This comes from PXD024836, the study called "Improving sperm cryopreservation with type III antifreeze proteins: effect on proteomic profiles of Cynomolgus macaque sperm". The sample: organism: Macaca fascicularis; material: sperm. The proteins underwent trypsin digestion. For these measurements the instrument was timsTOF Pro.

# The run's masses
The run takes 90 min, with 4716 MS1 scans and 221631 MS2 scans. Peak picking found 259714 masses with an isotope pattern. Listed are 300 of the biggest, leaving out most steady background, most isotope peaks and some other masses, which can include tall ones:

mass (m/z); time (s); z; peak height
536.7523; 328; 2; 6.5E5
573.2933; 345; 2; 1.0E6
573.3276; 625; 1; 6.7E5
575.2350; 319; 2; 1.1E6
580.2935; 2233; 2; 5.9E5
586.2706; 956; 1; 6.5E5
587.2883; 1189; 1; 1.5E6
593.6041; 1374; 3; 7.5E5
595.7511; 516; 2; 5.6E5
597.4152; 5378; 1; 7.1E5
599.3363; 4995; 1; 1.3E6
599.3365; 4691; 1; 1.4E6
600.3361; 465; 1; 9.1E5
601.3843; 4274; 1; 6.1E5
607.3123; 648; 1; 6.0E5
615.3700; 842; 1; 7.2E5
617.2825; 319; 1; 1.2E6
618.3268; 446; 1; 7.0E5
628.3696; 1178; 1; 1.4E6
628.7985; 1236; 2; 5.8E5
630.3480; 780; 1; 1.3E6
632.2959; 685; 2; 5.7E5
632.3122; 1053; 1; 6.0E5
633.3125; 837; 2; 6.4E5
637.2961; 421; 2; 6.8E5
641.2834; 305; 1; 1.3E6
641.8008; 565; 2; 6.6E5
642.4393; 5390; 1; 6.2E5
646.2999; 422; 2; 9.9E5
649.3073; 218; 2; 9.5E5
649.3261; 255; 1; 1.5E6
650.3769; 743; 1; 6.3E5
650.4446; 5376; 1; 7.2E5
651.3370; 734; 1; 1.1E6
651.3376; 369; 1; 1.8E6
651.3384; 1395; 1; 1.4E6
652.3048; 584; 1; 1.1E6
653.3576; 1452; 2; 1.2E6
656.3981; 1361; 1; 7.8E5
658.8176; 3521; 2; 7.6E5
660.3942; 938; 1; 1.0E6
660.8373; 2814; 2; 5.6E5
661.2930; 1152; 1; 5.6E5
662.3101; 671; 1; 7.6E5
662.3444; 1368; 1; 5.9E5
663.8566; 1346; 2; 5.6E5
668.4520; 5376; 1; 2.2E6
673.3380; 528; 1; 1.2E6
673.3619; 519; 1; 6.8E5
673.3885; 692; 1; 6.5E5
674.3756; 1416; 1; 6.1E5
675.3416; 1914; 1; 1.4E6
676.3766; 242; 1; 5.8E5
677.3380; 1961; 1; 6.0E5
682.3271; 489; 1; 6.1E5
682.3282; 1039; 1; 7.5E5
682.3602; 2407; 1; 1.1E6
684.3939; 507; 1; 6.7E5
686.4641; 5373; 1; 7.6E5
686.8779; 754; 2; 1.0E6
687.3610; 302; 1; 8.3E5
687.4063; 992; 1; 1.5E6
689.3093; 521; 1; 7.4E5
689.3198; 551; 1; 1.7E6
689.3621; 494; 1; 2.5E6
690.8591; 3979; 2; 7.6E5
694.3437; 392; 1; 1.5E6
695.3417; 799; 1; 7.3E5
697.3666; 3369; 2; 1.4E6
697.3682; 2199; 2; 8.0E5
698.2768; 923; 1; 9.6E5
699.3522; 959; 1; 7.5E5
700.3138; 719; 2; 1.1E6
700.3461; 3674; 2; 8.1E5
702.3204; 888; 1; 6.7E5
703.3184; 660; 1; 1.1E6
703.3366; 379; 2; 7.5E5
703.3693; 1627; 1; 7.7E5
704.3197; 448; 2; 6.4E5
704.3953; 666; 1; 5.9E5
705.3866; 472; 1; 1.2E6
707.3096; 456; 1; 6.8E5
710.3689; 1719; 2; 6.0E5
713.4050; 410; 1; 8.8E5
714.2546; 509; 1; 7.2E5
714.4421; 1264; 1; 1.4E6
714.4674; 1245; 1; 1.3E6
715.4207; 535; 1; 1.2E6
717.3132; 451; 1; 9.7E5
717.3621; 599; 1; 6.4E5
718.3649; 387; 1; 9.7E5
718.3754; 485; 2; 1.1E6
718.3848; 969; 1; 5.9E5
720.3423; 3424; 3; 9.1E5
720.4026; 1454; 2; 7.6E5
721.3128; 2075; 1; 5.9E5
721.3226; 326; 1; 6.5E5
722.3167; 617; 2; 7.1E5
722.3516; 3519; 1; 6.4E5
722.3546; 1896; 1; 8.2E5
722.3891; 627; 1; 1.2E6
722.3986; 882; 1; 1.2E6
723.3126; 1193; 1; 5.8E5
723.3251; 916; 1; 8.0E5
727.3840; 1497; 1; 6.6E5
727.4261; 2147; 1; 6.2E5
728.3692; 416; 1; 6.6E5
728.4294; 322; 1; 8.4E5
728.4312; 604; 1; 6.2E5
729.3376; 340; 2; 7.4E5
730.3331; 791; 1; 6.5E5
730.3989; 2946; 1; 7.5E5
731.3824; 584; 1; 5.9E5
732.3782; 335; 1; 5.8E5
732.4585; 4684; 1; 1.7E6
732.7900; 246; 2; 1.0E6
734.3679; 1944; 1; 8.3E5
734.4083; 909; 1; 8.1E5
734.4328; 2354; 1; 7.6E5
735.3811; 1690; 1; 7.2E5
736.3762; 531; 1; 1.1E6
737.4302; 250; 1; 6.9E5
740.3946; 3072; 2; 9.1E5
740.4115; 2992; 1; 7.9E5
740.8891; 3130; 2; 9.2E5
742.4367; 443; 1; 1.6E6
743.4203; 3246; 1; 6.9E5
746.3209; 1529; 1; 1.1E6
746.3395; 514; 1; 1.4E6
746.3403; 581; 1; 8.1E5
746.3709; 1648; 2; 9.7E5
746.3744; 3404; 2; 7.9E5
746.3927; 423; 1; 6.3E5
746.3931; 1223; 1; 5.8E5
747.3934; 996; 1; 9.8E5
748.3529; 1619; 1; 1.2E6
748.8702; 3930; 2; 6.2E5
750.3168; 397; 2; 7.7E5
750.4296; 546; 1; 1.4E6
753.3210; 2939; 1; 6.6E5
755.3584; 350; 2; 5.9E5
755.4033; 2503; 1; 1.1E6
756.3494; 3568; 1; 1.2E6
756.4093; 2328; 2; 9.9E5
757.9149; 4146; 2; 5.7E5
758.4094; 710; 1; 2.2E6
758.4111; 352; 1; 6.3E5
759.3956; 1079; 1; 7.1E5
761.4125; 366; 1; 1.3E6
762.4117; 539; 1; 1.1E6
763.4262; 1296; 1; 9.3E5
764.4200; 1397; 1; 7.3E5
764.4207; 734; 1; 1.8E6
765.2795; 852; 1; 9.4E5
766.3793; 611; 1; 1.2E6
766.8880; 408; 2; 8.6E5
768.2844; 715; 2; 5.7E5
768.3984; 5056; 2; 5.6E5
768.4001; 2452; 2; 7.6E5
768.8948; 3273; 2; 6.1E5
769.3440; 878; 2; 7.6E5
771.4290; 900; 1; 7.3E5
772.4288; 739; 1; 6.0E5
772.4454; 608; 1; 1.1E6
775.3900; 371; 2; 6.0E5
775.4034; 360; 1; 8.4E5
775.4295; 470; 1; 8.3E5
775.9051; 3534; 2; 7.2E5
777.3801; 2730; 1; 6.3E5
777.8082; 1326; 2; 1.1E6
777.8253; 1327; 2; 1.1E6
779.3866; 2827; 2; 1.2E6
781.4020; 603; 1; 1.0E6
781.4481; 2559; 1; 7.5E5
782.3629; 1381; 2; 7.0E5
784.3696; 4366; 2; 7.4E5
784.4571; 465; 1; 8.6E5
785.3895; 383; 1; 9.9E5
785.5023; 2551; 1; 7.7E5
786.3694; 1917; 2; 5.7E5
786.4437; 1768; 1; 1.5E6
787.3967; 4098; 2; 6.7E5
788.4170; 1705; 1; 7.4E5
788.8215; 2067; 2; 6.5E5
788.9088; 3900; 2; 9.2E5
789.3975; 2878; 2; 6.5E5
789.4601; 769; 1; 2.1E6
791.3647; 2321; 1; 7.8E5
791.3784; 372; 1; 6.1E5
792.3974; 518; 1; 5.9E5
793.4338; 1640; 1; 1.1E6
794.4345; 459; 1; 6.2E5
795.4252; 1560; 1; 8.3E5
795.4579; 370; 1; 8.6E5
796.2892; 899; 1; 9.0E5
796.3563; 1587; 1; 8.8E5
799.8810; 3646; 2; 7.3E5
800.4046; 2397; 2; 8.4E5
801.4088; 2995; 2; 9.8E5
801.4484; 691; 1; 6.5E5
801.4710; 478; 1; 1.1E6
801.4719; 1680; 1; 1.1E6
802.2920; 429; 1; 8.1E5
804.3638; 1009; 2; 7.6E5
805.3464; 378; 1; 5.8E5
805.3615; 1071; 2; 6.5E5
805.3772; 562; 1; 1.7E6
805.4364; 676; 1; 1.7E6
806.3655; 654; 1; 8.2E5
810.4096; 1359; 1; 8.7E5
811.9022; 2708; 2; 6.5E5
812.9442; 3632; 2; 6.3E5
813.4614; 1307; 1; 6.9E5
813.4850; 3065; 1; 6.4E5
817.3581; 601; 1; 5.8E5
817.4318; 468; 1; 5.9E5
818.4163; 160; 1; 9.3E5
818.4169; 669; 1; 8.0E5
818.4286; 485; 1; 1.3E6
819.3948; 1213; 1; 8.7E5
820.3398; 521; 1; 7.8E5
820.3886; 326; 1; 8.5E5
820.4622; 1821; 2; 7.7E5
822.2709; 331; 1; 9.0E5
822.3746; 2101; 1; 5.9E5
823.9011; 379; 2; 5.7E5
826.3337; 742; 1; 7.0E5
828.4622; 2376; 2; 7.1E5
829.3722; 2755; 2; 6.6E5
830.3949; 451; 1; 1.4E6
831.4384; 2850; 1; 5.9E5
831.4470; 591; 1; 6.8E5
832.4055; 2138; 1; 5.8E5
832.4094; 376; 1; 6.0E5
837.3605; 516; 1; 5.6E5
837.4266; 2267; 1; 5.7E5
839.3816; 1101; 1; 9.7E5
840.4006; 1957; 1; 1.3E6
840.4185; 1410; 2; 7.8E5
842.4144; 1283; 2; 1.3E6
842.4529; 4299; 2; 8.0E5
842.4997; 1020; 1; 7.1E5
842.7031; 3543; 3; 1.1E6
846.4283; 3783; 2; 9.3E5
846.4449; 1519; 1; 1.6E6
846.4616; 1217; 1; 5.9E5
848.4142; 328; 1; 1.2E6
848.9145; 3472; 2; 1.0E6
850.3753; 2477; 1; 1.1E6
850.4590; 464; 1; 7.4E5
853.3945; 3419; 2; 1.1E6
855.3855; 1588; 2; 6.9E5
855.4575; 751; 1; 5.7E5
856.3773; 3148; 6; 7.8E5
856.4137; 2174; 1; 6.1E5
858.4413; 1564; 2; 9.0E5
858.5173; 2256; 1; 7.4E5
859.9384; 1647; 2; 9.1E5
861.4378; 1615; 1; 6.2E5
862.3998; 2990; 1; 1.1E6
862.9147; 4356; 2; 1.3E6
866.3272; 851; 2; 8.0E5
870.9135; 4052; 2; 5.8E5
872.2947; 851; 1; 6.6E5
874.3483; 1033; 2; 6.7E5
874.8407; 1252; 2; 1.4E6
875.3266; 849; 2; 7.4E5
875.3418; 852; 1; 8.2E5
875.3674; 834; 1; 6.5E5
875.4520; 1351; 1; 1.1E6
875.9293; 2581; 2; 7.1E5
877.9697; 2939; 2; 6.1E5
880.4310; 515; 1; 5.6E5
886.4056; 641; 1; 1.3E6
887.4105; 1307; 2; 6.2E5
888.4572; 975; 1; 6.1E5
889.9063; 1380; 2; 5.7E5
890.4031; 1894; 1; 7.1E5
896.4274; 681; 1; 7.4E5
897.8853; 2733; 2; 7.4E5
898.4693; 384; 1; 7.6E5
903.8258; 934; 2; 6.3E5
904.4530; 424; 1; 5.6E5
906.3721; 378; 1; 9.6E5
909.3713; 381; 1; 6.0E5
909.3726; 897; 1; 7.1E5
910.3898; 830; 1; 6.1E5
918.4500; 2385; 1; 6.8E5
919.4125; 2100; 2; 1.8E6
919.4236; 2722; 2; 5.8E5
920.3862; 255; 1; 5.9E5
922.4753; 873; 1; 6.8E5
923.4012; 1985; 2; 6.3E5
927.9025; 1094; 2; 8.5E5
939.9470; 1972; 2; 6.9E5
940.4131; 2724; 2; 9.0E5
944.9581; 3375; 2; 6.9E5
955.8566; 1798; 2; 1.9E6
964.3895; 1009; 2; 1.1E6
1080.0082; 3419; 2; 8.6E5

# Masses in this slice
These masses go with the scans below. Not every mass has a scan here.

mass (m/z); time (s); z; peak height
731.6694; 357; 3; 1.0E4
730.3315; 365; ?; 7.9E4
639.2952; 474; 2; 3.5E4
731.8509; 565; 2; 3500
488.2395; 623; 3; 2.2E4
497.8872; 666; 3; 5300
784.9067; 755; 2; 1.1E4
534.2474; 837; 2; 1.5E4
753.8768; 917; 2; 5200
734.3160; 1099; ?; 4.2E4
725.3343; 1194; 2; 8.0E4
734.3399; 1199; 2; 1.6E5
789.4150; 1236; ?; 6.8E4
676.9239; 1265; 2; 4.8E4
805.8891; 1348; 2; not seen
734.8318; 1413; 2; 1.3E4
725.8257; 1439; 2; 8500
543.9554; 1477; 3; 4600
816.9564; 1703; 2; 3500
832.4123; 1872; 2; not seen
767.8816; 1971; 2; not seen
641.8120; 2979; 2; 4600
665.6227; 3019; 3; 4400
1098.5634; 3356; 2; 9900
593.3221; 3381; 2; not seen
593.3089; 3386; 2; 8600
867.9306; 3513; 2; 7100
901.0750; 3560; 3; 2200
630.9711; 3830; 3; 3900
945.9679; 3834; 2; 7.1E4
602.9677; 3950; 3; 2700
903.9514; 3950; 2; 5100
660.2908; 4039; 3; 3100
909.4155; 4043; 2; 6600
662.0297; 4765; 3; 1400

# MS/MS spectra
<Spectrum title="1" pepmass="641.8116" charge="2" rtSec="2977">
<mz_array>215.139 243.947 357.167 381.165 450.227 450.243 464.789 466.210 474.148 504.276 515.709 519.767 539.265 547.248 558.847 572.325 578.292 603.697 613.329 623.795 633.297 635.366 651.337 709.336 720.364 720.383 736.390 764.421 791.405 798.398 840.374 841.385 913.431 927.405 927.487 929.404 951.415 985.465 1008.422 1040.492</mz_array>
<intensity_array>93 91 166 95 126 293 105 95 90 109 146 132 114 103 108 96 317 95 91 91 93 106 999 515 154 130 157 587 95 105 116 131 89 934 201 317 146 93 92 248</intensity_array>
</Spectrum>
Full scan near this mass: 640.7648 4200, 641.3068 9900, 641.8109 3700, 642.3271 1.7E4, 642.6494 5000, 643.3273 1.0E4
First choice: LEISMMQGFAR (prob. 99%)
Fragment annotation:
215.139,a(2)
450.243,y(4)
578.292,y(5)
633.297,precursor-NH3++
709.336,y(6)
840.374,y(7)
927.405,y(8)
1040.492,y(9)

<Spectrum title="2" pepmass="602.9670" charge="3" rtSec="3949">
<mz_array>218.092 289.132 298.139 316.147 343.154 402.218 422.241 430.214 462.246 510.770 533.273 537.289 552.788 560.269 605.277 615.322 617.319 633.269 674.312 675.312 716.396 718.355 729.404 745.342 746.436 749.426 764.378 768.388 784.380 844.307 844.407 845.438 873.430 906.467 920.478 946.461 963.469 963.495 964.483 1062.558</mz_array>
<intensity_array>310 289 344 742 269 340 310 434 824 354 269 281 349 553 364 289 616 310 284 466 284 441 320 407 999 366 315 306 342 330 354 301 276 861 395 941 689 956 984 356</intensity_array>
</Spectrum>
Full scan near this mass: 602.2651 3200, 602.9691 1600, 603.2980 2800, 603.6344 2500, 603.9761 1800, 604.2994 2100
First choice: IDSLMNAVGC(+57.02)LK(+43.01)SEVK (prob. 40%) or another sequence or form (prob. 60%)
Fragment annotation:
298.139,b(3)-H2O
316.147,b(3)
462.246,y(4)
560.269,b(5)
615.322,y(11)-H2O++
674.312,b(6)
729.404,y(6)-NH3
745.342,b(7)
746.436,y(6)
844.407,b(8)
906.467,y(7)
946.461,y(8)-NH3
963.495,y(8)
1062.558,y(9)

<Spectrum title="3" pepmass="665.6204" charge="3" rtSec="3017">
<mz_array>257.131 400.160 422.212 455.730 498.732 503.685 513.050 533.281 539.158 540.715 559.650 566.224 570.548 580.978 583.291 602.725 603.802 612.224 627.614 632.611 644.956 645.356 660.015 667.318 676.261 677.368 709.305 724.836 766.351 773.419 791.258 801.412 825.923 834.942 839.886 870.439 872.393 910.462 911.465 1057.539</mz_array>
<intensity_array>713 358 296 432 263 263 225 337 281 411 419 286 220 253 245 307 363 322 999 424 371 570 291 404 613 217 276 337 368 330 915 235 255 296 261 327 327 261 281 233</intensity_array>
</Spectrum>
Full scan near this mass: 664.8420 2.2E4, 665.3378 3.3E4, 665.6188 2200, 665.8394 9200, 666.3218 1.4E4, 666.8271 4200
First choice: DHFM(+15.99)EDFFHQVEEIR (prob. 99%)
Fragment annotation:
400.160,b(3)
602.725,b(9)-H2O++
645.356,y(5)
724.836,y(11)++
773.419,y(6)
791.258,b(6)
910.462,y(7)
911.465,y(7) isotope
1057.539,y(8)

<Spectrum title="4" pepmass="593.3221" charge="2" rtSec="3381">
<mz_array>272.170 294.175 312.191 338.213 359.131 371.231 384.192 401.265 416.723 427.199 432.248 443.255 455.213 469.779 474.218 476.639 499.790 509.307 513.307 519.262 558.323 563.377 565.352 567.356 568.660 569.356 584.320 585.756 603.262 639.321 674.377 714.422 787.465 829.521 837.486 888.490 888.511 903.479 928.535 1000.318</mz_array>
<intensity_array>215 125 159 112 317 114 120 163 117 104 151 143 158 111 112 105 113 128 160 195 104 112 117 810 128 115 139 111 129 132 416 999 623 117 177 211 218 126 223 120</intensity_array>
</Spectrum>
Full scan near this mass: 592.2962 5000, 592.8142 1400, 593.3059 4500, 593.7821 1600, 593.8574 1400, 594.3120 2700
First choice: C(+57.02)PTIFPVVPR (prob. 99%)
Fragment annotation:
272.170,y(2)
312.191,PTI internal
359.131,b(3)
371.231,y(3)
513.307,y(9)++
567.356,y(5)
584.320,precursor-H2O++
714.422,y(6)

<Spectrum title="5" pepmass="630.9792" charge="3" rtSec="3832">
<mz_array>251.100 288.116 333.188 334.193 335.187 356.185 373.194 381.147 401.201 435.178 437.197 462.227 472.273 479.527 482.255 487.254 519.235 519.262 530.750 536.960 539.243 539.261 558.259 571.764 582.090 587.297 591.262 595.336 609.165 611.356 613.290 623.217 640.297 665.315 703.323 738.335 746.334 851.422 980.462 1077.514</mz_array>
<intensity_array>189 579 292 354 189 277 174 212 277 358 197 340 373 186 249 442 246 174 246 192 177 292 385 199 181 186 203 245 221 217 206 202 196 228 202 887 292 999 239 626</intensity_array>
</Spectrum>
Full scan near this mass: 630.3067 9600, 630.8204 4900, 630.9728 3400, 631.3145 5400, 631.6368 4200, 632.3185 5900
First choice: IVADTLSNPELFEEWK (prob. 90%)
Fragment annotation:
288.116,ADT internal
333.188,y(2)
401.201,ADTL internal
462.227,y(3)
482.255,b(5)-H2O
530.750,y(8)-NH3++
539.261,y(8)++
595.336,b(6)-H2O
738.335,y(5)
851.422,y(6)
980.462,y(7)
1077.514,y(8)

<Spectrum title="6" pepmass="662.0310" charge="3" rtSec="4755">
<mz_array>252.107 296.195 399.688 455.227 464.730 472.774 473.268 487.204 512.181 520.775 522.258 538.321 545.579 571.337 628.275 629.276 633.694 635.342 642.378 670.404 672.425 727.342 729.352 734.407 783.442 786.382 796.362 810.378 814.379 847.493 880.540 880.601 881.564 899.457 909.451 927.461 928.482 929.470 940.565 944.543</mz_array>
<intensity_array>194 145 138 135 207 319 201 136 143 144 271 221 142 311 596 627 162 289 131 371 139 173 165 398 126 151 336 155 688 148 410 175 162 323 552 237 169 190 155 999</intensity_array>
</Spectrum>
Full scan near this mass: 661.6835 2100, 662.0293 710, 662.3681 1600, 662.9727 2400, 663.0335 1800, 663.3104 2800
First choice: NHYGGVVSLIPLVLDLM(+15.99)K (prob. 99%)
Fragment annotation:
252.107,b(2)
455.227,b(9)-H2O++
472.774,y(8)++
512.181,b(5)-NH3
520.775,b(10)++
522.258,y(4)
538.321,PLVLD internal
571.337,y(5)-CH4SO
628.275,b(6)
635.342,y(5)
670.404,y(6)-CH4SO
727.342,b(7)
734.407,y(6)
786.382,a(8)
796.362,b(8)-H2O
814.379,b(8)
847.493,y(7)
880.540,y(8)-CH4SO
909.451,b(9)-H2O
927.461,b(9)
944.543,y(8)

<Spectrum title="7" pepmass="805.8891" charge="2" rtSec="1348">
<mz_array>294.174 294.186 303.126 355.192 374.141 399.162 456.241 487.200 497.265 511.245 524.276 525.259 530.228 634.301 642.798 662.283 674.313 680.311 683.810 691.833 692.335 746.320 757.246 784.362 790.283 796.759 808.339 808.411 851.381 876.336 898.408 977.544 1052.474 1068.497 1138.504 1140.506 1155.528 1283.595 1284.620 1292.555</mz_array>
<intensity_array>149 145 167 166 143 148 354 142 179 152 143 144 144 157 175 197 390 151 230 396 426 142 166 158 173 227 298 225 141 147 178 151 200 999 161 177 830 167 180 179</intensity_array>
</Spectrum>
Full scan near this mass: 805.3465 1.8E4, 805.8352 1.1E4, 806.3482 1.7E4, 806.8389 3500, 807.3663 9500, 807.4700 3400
First choice: EVVQSSNTNQMVFK (prob. 85%) or another sequence or form (prob. 15%)
Fragment annotation:
294.186,y(2)
303.126,QSS internal
456.241,b(4)
524.276,y(4)
525.259,b(5)-H2O
691.833,y(12)++
692.335,y(12)++ isotope
1068.497,y(9)
1138.504,y(10)-NH3
1155.528,y(10)
1283.595,y(11)

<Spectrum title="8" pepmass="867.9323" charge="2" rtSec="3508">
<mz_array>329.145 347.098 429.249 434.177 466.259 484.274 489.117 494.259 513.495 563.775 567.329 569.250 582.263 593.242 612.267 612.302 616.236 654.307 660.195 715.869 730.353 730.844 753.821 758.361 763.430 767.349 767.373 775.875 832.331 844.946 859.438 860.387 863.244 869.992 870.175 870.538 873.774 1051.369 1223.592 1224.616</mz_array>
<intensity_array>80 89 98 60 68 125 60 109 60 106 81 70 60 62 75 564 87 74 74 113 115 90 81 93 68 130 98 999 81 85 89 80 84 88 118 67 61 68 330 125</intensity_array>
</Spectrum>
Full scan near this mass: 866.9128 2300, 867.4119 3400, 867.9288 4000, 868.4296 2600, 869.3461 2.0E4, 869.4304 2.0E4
First choice: ALPETPPAIDWAYYK (prob. 80%) or another sequence or form (prob. 20%)
Fragment annotation:
494.259,b(5)-H2O
563.775,y(9)++
612.302,y(10)++
654.307,y(11)-NH3++
730.353,y(5)
767.373,y(13)-NH3++
775.875,y(13)++
859.438,precursor-NH3++
1223.592,y(10)

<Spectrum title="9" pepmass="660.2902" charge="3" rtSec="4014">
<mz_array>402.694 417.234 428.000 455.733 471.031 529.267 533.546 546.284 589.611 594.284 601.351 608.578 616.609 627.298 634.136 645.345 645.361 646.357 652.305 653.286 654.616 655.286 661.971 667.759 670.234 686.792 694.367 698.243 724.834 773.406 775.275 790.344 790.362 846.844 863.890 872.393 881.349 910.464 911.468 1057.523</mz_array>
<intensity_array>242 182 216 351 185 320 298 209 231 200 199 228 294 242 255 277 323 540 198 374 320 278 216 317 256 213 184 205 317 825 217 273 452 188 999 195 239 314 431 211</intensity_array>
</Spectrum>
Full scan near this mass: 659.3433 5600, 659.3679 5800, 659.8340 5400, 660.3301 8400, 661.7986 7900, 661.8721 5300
Against scan 3, this peptide measures about 15.99 Da lighter. Recurring here: scan 3's y(5), y(6), y(7), y(8) and y(11)++. Shifted by that mass: that scan's b(6) to 775.275.
First choice: DHFMEDFFHQVEEIR (prob. 99%)
Fragment annotation:
417.234,y(3)
455.733,y(7)++
529.267,y(8)++
546.284,y(4)
594.284,y(9)-NH3++
645.361,y(5)
654.616,precursor-NH3+++
667.759,b(10)++
724.834,y(11)++
773.406,y(6)
775.275,b(6)
790.362,y(12)++
863.890,y(13)++
910.464,y(7)
1057.523,y(8)

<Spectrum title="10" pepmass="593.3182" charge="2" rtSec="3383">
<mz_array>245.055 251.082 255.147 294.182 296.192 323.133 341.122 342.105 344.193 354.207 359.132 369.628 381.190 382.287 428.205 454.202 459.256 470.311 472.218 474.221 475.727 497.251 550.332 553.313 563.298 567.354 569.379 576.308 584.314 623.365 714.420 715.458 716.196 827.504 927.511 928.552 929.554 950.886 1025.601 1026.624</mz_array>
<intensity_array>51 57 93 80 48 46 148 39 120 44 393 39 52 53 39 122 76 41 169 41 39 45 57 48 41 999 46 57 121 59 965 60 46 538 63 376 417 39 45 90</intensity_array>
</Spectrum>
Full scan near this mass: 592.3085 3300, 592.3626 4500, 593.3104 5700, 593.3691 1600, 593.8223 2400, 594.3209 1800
Same precursor as scan 4 and at about the same time. Shared peaks include scan 4's b(3), y(5) and y(6).
First choice: C(+57.02)PTIFPVVPR (prob. 99%)
Fragment annotation:
296.192,PVV internal
341.122,b(3)-H2O
344.193,FPV internal
354.207,y(3)-NH3
359.132,b(3)
454.202,b(4)-H2O
459.256,PTIF internal
472.218,b(4)
550.332,y(5)-NH3
567.354,y(5)
584.314,precursor-H2O++
714.420,y(6)
827.504,y(7)
928.552,y(8)
929.554,y(8) isotope
1025.601,y(9)

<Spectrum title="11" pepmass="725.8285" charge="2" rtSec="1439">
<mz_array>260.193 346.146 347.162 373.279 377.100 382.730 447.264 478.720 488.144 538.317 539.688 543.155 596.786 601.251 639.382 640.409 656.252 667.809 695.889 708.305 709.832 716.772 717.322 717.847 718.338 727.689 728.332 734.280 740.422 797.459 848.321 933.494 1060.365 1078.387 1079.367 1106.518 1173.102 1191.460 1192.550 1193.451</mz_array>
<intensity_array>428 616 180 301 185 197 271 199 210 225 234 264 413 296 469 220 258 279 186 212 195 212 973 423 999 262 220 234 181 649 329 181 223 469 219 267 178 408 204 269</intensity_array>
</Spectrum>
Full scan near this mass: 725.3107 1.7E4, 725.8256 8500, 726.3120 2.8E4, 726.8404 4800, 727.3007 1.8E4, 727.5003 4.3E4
First choice: HPESWN(-17.03)NDDILK (prob. 25%) or HPESWNN(-17.03)DDILK (prob. 5%) or another sequence or form (prob. 70%)
Fragment annotation for the first candidate:
260.193,y(2)
346.146,b(3)-H2O
373.279,y(3)
539.688,b(9)++
717.322,precursor-NH3++
734.280,b(6)
848.321,b(7)
1060.365,b(9)-H2O
1078.387,b(9)
1191.460,b(10)

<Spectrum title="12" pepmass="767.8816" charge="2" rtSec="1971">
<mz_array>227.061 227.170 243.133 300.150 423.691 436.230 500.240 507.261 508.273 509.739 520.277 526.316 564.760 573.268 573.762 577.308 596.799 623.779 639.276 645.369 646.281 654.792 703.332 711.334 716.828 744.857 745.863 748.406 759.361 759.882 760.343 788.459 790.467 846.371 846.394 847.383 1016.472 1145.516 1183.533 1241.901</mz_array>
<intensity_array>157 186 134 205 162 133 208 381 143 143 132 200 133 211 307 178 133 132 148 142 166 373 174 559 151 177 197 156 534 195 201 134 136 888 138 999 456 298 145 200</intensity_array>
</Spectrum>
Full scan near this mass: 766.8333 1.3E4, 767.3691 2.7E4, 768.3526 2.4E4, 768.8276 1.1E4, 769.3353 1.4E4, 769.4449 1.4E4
First choice: LLYEGISHDFQGR (prob. 99%)
Fragment annotation:
227.170,b(2)
300.150,EGI internal
423.691,y(7)++
507.261,y(4)
573.268,y(10)++
646.281,y(11)-NH3++
654.792,y(11)++
711.334,y(12)++
759.361,precursor-NH3++
846.371,y(7)
1016.472,y(9)
1145.516,y(10)

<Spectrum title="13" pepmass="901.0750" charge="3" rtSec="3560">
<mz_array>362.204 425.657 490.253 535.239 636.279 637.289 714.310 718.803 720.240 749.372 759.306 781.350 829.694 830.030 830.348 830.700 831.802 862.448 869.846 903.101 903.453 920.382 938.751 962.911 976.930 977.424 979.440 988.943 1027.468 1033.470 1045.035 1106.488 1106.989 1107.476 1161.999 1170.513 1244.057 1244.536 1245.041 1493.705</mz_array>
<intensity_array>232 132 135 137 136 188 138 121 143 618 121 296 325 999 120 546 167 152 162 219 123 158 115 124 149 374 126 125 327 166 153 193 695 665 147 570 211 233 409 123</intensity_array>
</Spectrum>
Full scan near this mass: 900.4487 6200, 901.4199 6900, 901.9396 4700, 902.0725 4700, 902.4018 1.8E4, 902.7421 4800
First choice: TLFQC(+57.02)VC(+57.02)YHPEEFQIITSGTDR (prob. 90%)
Fragment annotation:
362.204,b(3)
490.253,b(4)
535.239,y(5)
636.279,y(6)
749.372,b(6)
862.448,y(8)
920.382,b(14)++
976.930,b(15)++
1033.470,b(16)++
1106.488,y(18)++
1161.999,y(19)-NH3++
1170.513,y(19)++
1244.057,y(20)++

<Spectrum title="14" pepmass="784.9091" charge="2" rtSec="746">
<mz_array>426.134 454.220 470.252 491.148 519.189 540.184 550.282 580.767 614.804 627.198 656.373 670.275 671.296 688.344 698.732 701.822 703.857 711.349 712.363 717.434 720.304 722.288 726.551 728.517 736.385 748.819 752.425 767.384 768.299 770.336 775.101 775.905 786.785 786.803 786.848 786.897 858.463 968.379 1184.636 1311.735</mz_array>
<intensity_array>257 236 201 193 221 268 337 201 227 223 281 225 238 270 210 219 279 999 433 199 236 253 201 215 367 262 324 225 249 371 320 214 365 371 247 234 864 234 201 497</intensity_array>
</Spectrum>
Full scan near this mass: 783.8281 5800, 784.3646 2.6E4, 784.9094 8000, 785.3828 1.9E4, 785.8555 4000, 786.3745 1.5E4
First choice: PC(+57.02)PVTRPPPPPEPK (prob. 60%) or another sequence or form (prob. 40%)
Fragment annotation:
454.220,b(4)
470.252,y(4)
550.282,b(10)++
656.373,y(12)++
711.349,b(6)
736.385,y(13)++
775.905,precursor-H2O++
858.463,y(8)
1311.735,y(12)

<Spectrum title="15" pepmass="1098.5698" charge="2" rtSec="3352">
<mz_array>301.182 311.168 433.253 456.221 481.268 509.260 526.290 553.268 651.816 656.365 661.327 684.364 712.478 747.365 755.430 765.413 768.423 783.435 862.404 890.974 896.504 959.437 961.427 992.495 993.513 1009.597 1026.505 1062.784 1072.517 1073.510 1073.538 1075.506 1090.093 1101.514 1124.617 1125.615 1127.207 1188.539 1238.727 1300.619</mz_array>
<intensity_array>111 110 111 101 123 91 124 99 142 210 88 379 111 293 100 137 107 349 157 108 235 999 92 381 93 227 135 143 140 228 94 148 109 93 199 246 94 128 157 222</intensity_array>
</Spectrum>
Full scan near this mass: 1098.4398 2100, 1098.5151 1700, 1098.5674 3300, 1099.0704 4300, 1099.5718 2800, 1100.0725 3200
First choice: LVGQGASAVLLDLPN(+0.98)SGGEAQAK (prob. 80%) or another sequence or form (prob. 20%)
Fragment annotation:
509.260,b(6)-NH3
526.290,b(6)
656.365,a(8)
684.364,b(8)
747.365,y(8)
765.413,b(9)-H2O
783.435,b(9)
862.404,y(9)
890.974,y(19)-H2O++
896.504,b(10)
959.437,y(10)
992.495,y(21)++
1009.597,b(11)
1072.517,y(11)
1124.617,b(12)
1125.615,b(12) isotope
1300.619,y(13)

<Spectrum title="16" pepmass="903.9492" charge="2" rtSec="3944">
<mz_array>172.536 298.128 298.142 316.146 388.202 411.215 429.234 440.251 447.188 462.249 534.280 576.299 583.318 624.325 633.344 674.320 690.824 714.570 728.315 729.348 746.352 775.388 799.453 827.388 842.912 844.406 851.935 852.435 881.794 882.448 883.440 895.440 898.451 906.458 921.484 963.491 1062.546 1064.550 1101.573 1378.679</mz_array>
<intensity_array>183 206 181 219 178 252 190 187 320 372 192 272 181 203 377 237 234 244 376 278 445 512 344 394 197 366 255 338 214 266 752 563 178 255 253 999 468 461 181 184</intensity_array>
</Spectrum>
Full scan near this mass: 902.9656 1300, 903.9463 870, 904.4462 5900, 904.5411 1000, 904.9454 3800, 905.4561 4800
First choice: IDSLMNAVGC(+57.02)LK(+43.01)SEVK (prob. 90%)
Fragment annotation:
298.142,b(3)-H2O
316.146,b(3)
411.215,b(4)-H2O
429.234,b(4)
447.188,DSLM internal
462.249,y(4)
624.325,y(11)++
633.344,y(5)
674.320,b(6)
728.315,b(7)-NH3
827.388,b(8)-NH3
844.406,b(8)
883.440,b(9)-H2O
895.440,precursor-NH3++
906.458,y(7)
963.491,y(8)
1062.546,y(9)
1378.679,y(12)

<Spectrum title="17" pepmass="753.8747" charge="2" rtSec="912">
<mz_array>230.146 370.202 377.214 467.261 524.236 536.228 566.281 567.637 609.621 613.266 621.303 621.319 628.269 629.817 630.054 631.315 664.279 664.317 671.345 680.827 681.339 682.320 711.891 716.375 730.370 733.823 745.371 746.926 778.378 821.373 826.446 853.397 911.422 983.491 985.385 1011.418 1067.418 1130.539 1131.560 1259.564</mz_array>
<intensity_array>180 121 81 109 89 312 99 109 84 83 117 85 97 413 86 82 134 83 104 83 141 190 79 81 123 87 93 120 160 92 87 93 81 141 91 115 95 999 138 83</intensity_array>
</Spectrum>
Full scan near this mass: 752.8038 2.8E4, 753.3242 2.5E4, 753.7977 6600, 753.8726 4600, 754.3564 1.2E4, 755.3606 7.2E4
First choice: FTKPQQLQEEMK (prob. 75%) or another sequence or form (prob. 25%)
Fragment annotation:
230.146,TK internal
370.202,QQL internal
377.214,b(3)
536.228,y(4)
621.319,y(10)-NH3++
629.817,y(10)++
664.279,y(5)
671.345,y(11)-H2O++
680.827,b(11)++
730.370,b(6)
745.371,precursor-NH3++
826.446,b(7)-NH3
1130.539,y(9)

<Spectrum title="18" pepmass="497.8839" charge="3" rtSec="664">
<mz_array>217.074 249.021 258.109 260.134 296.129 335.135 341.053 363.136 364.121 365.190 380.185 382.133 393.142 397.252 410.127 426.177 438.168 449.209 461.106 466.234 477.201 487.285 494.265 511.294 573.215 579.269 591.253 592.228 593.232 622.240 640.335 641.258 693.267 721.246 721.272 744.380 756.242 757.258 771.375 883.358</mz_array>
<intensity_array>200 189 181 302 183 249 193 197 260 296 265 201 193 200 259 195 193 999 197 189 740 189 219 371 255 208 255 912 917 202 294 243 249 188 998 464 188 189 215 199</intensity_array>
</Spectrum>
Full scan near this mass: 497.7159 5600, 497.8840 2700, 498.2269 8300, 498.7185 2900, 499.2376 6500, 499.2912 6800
First choice: (-17.03)-QDIHDEMENHLK (prob. 99%)
Fragment annotation:
364.121,HDE-H2O internal
365.190,NHL internal
382.133,HDE internal
397.252,y(3)
449.209,a(4)
477.201,b(4)
494.265,y(4)-NH3
511.294,y(4)
592.228,b(5)
640.335,y(5)
721.272,b(6)
771.375,y(6)

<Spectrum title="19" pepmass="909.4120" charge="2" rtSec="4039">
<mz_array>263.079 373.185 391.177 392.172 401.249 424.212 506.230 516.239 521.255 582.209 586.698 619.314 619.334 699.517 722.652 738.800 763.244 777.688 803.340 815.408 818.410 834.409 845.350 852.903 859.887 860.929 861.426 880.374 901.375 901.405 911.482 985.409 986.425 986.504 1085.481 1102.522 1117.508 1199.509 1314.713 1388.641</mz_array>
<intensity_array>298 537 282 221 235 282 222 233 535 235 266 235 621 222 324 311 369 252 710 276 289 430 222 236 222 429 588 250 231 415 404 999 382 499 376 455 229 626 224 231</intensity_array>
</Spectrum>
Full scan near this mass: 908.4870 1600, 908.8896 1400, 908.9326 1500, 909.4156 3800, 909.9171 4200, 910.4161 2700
First choice: VIC(+57.02)FVDVS(+79.97)TLNVEDK (prob. 80%) or VIC(+57.02)FVDVST(+79.97)LNVEDK (prob. 15%)
Fragment annotation for the first candidate:
373.185,b(3)
391.177,y(3)
619.334,b(5)
803.340,y(13)++
815.408,b(7)-H2O
818.410,y(7)
859.887,y(14)++
985.409,y(8)
986.504,y(9)-H3PO4
1199.509,y(10)

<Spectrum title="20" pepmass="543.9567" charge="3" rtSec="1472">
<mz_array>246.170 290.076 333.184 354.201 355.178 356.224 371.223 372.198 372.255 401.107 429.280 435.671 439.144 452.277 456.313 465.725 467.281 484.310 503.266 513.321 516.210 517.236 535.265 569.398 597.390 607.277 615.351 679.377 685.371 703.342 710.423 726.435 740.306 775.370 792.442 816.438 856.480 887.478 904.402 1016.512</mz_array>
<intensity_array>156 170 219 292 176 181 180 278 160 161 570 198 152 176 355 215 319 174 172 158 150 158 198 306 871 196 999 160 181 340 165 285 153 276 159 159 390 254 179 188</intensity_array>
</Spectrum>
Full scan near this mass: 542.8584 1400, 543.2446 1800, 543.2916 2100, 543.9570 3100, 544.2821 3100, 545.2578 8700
First choice: KELLLEEC(+57.02)WGKPK (prob. 99%)
Fragment annotation:
354.201,b(3)-NH3
371.223,b(3)
372.198,WGK internal
372.255,y(3)
429.280,y(4)
456.313,a(4)
467.281,b(4)-NH3
484.310,b(4)
517.236,y(8)++
569.398,a(5)
597.390,b(5)
615.351,y(5)
726.435,b(6)
775.370,y(6)

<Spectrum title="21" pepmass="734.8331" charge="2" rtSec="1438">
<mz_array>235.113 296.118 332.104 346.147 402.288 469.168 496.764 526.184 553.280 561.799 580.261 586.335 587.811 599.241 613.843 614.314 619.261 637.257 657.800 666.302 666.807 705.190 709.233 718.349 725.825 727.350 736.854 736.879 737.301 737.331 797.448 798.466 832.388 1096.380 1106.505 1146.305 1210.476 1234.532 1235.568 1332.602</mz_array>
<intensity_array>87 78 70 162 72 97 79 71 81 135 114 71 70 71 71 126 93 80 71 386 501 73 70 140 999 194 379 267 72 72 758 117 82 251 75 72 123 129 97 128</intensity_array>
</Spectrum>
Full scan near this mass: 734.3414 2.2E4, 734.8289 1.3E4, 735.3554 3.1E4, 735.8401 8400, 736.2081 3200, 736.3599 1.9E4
First choice: HPESWNN(+0.98)DDILK (prob. 30%) or HPESWN(+0.98)NDDILK (prob. 5%) or another sequence or form (prob. 65%)
Fragment annotation for the first candidate:
346.147,b(3)-H2O
619.261,b(5)-H2O
657.800,y(11)-NH3++
666.302,y(11)++
666.807,y(11)++ isotope
718.349,y(6)
725.825,precursor-H2O++
1096.380,b(9)

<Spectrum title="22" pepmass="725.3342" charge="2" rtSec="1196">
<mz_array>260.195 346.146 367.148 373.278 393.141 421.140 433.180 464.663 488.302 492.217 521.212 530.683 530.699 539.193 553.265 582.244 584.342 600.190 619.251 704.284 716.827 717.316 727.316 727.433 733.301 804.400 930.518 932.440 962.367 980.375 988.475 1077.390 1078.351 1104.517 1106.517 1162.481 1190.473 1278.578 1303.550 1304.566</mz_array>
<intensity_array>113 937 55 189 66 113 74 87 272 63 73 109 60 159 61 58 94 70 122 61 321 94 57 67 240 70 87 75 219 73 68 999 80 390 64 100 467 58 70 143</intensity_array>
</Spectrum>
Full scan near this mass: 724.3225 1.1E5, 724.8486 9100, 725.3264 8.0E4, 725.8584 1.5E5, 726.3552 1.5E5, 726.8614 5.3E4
First choice: HPE(-18.01)SWNNDDILK (prob. 80%) or HPES(-18.01)WNNDDILK (prob. 5%) or another sequence or form (prob. 15%)
Fragment annotation for the first candidate:
260.195,y(2)
346.146,b(3)
367.148,b(6)++
373.278,y(3)
433.180,b(4)
488.302,y(4)
530.683,b(9)-NH3++
539.193,b(9)++
619.251,b(5)
716.827,precursor-NH3++
733.301,b(6)
962.367,b(8)
1077.390,b(9)
1104.517,y(9)
1162.481,a(10)
1190.473,b(10)
1303.550,b(11)

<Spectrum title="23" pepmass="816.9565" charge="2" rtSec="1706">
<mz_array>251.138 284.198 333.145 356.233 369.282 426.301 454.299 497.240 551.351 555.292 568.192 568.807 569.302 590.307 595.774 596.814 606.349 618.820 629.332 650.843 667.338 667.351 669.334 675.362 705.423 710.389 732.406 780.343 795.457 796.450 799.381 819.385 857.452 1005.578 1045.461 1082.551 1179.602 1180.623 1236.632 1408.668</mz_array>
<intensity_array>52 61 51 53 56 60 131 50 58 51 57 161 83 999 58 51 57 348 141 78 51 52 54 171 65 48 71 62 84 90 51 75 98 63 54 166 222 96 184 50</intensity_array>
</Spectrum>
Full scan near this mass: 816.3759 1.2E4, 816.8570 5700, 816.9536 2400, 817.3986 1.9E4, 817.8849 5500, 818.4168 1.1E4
First choice: AVLLGPPGAGK(+43.01)GTQAPR (prob. 35%) or another sequence or form (prob. 65%)
Fragment annotation:
284.198,b(3)
426.301,a(5)
454.299,b(5)
551.351,b(6)
590.307,y(12)++
618.820,y(13)++
629.332,y(6)
675.362,y(14)++
705.423,b(8)
857.452,y(8)
1082.551,y(11)
1179.602,y(12)
1236.632,y(13)

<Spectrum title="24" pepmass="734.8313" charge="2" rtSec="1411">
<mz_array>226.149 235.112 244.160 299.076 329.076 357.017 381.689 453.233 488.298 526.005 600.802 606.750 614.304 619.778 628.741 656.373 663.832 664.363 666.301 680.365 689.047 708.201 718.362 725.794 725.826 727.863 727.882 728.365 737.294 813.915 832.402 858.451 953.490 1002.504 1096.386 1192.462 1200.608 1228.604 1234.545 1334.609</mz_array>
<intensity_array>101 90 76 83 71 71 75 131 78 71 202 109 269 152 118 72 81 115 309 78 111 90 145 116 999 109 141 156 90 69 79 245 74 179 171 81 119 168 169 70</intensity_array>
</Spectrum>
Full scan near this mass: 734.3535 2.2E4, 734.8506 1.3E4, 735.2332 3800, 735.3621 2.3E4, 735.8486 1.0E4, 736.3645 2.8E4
First choice: HPESWNN(+0.98)DDILK (prob. 70%) or HPESWN(+0.98)NDDILK (prob. 25%)
Fragment annotation for the first candidate:
235.112,b(2)
488.298,y(4)
666.301,y(11)++
718.362,y(6)
725.826,precursor-H2O++
832.402,y(7)
1096.386,b(9)
1192.462,b(10)-NH3
1234.545,y(10)

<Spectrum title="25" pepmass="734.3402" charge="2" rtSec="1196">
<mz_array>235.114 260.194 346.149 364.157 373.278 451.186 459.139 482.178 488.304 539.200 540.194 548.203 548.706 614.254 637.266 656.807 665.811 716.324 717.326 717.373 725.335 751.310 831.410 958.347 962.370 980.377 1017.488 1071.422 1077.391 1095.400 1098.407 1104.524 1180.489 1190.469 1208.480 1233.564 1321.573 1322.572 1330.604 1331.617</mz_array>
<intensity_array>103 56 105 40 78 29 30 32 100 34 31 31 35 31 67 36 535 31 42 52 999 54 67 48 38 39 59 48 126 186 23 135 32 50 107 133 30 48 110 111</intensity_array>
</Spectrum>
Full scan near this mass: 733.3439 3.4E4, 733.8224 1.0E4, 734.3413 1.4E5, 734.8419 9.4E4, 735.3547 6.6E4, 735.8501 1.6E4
First choice: HPESWNNDDILK (prob. 99%)
Fragment annotation:
235.114,b(2)
260.194,y(2)
346.149,b(3)-H2O
364.157,b(3)
373.278,y(3)
451.186,b(4)
459.139,NNDD internal
482.178,b(8)-NH3++
488.304,y(4)
539.200,b(9)-H2O++
548.203,b(9)++
548.706,b(9)++ isotope
614.254,PESWN internal
637.266,b(5)
656.807,y(11)-H2O++
665.811,y(11)++
717.373,y(6)
725.335,precursor-H2O++
751.310,b(6)
831.410,y(7)
962.370,b(8)-H2O
980.377,b(8)
1017.488,y(8)
1077.391,b(9)-H2O
1095.400,b(9)
1104.524,y(9)
1180.489,a(10)
1190.469,b(10)-H2O
1208.480,b(10)
1233.564,y(10)
1321.573,b(11)
1322.572,b(11) isotope
1330.604,y(11)
1331.617,y(11) isotope

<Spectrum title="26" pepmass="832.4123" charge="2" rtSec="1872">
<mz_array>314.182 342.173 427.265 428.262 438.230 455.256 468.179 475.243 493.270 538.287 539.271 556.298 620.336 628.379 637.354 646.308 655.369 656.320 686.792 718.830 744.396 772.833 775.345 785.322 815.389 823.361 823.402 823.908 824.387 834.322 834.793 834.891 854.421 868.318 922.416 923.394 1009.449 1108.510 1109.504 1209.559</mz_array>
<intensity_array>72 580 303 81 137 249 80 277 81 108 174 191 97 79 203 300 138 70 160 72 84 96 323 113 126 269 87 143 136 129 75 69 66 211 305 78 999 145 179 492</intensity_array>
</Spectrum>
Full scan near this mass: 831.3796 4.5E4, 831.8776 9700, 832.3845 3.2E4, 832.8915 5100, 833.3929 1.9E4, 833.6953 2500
First choice: INNITVSFEGNPSGSK (prob. 99%)
Fragment annotation:
314.182,a(3)
342.173,b(3)
438.230,b(4)-NH3
455.256,b(4)
475.243,y(5)
538.287,b(5)-H2O
539.271,b(5)-NH3
556.298,b(5)
637.354,b(6)-H2O
646.308,y(7)
655.369,b(6)
775.345,y(8)
823.402,precursor-H2O++
823.908,precursor-H2O++ isotope
922.416,y(9)
1009.449,y(10)
1108.510,y(11)
1109.504,y(11) isotope
1209.559,y(12)

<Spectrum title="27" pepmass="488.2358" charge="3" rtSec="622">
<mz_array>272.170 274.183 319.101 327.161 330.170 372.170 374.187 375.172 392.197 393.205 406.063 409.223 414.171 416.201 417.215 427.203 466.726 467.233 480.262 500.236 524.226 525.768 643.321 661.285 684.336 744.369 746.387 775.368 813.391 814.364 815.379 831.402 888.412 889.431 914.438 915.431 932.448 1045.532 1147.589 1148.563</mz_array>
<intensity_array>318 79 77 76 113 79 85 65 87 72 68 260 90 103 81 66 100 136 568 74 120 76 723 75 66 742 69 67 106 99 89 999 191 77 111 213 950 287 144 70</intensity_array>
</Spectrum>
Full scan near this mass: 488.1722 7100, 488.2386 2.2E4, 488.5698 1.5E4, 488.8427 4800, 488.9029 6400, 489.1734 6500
First choice: VGC(+57.02)TLTSTYAHPR (prob. 99%)
Fragment annotation:
272.170,y(2)
319.101,GC(+57.02)T internal
392.197,y(3)-NH3
409.223,y(3)
416.201,y(7)++
466.726,y(8)++
480.262,y(4)
643.321,y(5)
744.369,y(6)
813.391,y(7)-H2O
814.364,y(7)-NH3
831.402,y(7)
914.438,y(8)-H2O
915.431,y(8)-NH3
932.448,y(8)
1045.532,y(9)

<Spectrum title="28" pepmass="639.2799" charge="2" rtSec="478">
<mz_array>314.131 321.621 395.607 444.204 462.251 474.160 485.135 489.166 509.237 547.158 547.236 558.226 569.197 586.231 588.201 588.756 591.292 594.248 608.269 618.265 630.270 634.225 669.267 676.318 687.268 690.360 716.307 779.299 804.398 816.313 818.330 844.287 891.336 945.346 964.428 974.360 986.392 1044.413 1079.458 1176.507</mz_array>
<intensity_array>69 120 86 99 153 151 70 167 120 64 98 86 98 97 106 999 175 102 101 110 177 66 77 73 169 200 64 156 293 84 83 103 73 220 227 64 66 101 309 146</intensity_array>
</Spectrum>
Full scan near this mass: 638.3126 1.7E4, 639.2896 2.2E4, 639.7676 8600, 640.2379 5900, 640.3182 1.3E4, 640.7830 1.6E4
First choice: TPDC(+57.02)NVEEVSK (prob. 99%)
Fragment annotation:
314.131,b(3)
462.251,y(4)
474.160,b(4)
588.201,b(5)
588.756,y(10)++
591.292,y(5)
630.270,precursor-H2O++
687.268,b(6)
690.360,y(6)
804.398,y(7)
816.313,b(7)
945.346,b(8)
964.428,y(8)
1044.413,b(9)
1079.458,y(9)
1176.507,y(10)

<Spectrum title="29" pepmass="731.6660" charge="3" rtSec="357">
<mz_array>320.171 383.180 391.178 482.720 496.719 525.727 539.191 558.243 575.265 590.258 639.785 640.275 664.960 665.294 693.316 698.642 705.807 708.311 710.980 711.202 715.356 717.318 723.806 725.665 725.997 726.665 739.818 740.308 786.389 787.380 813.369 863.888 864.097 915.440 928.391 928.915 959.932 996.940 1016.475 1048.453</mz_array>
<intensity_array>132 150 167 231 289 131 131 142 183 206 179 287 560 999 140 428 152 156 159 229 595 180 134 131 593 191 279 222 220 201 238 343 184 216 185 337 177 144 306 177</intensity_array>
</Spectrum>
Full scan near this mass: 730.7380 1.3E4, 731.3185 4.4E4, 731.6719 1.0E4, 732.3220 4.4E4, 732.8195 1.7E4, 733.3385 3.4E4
First choice: VTHETSAHEGQTEAPNIDEK (prob. 90%)
Fragment annotation:
320.171,b(3)-H2O
391.178,y(3)
496.719,b(9)++
639.785,b(12)++
664.960,y(18)+++
665.294,y(18)+++ isotope
698.642,y(19)+++
708.311,b(7)-H2O
715.356,y(6)
725.665,precursor-H2O+++
725.997,precursor-NH3+++
739.818,b(14)++
786.389,y(7)
813.369,y(15)++
863.888,y(16)++
915.440,y(8)
996.940,y(18)++
1016.475,y(9)

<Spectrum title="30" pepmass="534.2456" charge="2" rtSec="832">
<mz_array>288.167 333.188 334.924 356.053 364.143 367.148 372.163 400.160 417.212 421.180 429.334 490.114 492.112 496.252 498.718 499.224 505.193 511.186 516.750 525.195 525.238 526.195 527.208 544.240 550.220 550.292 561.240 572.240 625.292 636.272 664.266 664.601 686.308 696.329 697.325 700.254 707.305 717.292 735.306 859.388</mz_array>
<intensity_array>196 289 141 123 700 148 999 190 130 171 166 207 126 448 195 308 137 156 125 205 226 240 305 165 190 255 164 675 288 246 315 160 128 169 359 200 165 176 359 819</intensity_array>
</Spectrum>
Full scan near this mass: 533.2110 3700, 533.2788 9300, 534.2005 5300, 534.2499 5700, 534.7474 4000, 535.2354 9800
First choice: AHYAEYWK (prob. 99%)
Fragment annotation:
333.188,y(2)
372.163,b(3)
496.252,y(3)
525.238,precursor-H2O++
527.208,YAEY internal
572.240,b(5)
625.292,y(4)
696.329,y(5)
707.305,a(6)
717.292,b(6)-H2O
735.306,b(6)
859.388,y(6)

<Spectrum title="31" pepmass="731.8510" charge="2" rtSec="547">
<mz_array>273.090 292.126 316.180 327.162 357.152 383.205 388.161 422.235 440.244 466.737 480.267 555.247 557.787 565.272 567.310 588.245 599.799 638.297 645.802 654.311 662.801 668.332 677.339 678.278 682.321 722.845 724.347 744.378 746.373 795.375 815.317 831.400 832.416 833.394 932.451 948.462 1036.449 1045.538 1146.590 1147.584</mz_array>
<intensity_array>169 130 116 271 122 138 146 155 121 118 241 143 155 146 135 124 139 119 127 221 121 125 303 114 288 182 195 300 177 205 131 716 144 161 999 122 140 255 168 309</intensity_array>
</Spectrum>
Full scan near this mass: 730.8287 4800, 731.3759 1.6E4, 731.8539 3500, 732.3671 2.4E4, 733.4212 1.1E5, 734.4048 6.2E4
Same neutral mass as scan 27, at another charge. The peaks in common include that scan's y(4), y(6), y(7), y(8), y(8)++ and y(9).
First choice: VGC(+57.02)TLTSTYAHPR (prob. 99%)
Fragment annotation:
466.737,y(8)++
480.267,y(4)
682.321,y(12)++
722.845,precursor-H2O++
744.378,y(6)
831.400,y(7)
932.451,y(8)
1045.538,y(9)
1146.590,y(10)

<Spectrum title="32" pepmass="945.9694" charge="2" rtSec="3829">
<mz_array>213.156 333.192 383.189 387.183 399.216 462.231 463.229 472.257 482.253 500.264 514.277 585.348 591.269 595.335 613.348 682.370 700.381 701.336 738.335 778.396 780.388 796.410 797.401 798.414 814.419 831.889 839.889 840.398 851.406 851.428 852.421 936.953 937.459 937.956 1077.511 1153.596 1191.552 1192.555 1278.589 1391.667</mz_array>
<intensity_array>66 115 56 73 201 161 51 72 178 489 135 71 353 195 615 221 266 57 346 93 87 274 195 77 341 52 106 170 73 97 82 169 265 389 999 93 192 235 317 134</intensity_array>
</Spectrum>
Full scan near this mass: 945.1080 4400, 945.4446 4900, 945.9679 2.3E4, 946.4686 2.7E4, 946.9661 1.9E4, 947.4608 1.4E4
Same neutral mass as scan 5, at another charge and at about the same time. Shared peaks include scan 5's y(2), y(3), y(5), y(6) and y(8).
First choice: IVADTLSNPELFEEWK (prob. 99%)
Fragment annotation:
213.156,b(2)
333.192,y(2)
387.183,VADT internal
399.216,b(4)
462.231,y(3)
482.253,b(5)-H2O
500.264,b(5)
591.269,y(4)
595.335,b(6)-H2O
613.348,b(6)
682.370,b(7)-H2O
700.381,b(7)
738.335,y(5)
796.410,b(8)-H2O
797.401,b(8)-NH3
814.419,b(8)
839.889,y(14)++
840.398,y(14)++ isotope
851.428,y(6)
936.953,precursor-H2O++
937.459,precursor-NH3++
937.956,precursor-NH3++ isotope
1077.511,y(8)
1153.596,b(11)
1191.552,y(9)
1192.555,y(9) isotope
1278.589,y(10)
1391.667,y(11)

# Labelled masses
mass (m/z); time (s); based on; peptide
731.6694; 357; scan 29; VTHETSAHEGQTEAPNIDEK
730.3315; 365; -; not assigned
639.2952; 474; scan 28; TPDC(+57.02)NVEEVSK
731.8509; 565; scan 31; VGC(+57.02)TLTSTYAHPR
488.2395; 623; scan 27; VGC(+57.02)TLTSTYAHPR
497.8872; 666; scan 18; (-17.03)-QDIHDEMENHLK
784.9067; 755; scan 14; PC(+57.02)PVTRPPPPPEPK (uncertain)
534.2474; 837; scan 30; AHYAEYWK
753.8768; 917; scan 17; FTKPQQLQEEMK (uncertain)
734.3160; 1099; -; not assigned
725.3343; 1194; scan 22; HPE(-18.01)SWNNDDILK (site uncertain)
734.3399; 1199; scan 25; HPESWNNDDILK
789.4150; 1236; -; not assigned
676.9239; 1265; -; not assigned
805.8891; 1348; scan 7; EVVQSSNTNQMVFK
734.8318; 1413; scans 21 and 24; HPESWNN(+0.98)DDILK (site uncertain)
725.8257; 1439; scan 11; HPESWN(-17.03)NDDILK (only a guess)
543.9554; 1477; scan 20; KELLLEEC(+57.02)WGKPK
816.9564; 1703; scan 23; AVLLGPPGAGK(+43.01)GTQAPR (only a guess)
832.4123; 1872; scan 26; INNITVSFEGNPSGSK
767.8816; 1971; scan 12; LLYEGISHDFQGR
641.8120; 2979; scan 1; LEISMMQGFAR
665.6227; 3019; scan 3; DHFM(+15.99)EDFFHQVEEIR
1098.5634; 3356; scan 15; LVGQGASAVLLDLPN(+0.98)SGGEAQAK (uncertain)
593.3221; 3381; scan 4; C(+57.02)PTIFPVVPR
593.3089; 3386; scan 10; C(+57.02)PTIFPVVPR
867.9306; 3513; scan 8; ALPETPPAIDWAYYK (uncertain)
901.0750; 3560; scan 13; TLFQC(+57.02)VC(+57.02)YHPEEFQIITSGTDR
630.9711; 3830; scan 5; IVADTLSNPELFEEWK
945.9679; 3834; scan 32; IVADTLSNPELFEEWK
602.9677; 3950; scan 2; IDSLMNAVGC(+57.02)LK(+43.01)SEVK (only a guess)
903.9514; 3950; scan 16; IDSLMNAVGC(+57.02)LK(+43.01)SEVK
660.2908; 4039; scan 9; DHFMEDFFHQVEEIR
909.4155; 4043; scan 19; VIC(+57.02)FVDVS(+79.97)TLNVEDK (site uncertain)
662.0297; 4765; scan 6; NHYGGVVSLIPLVLDLM(+15.99)K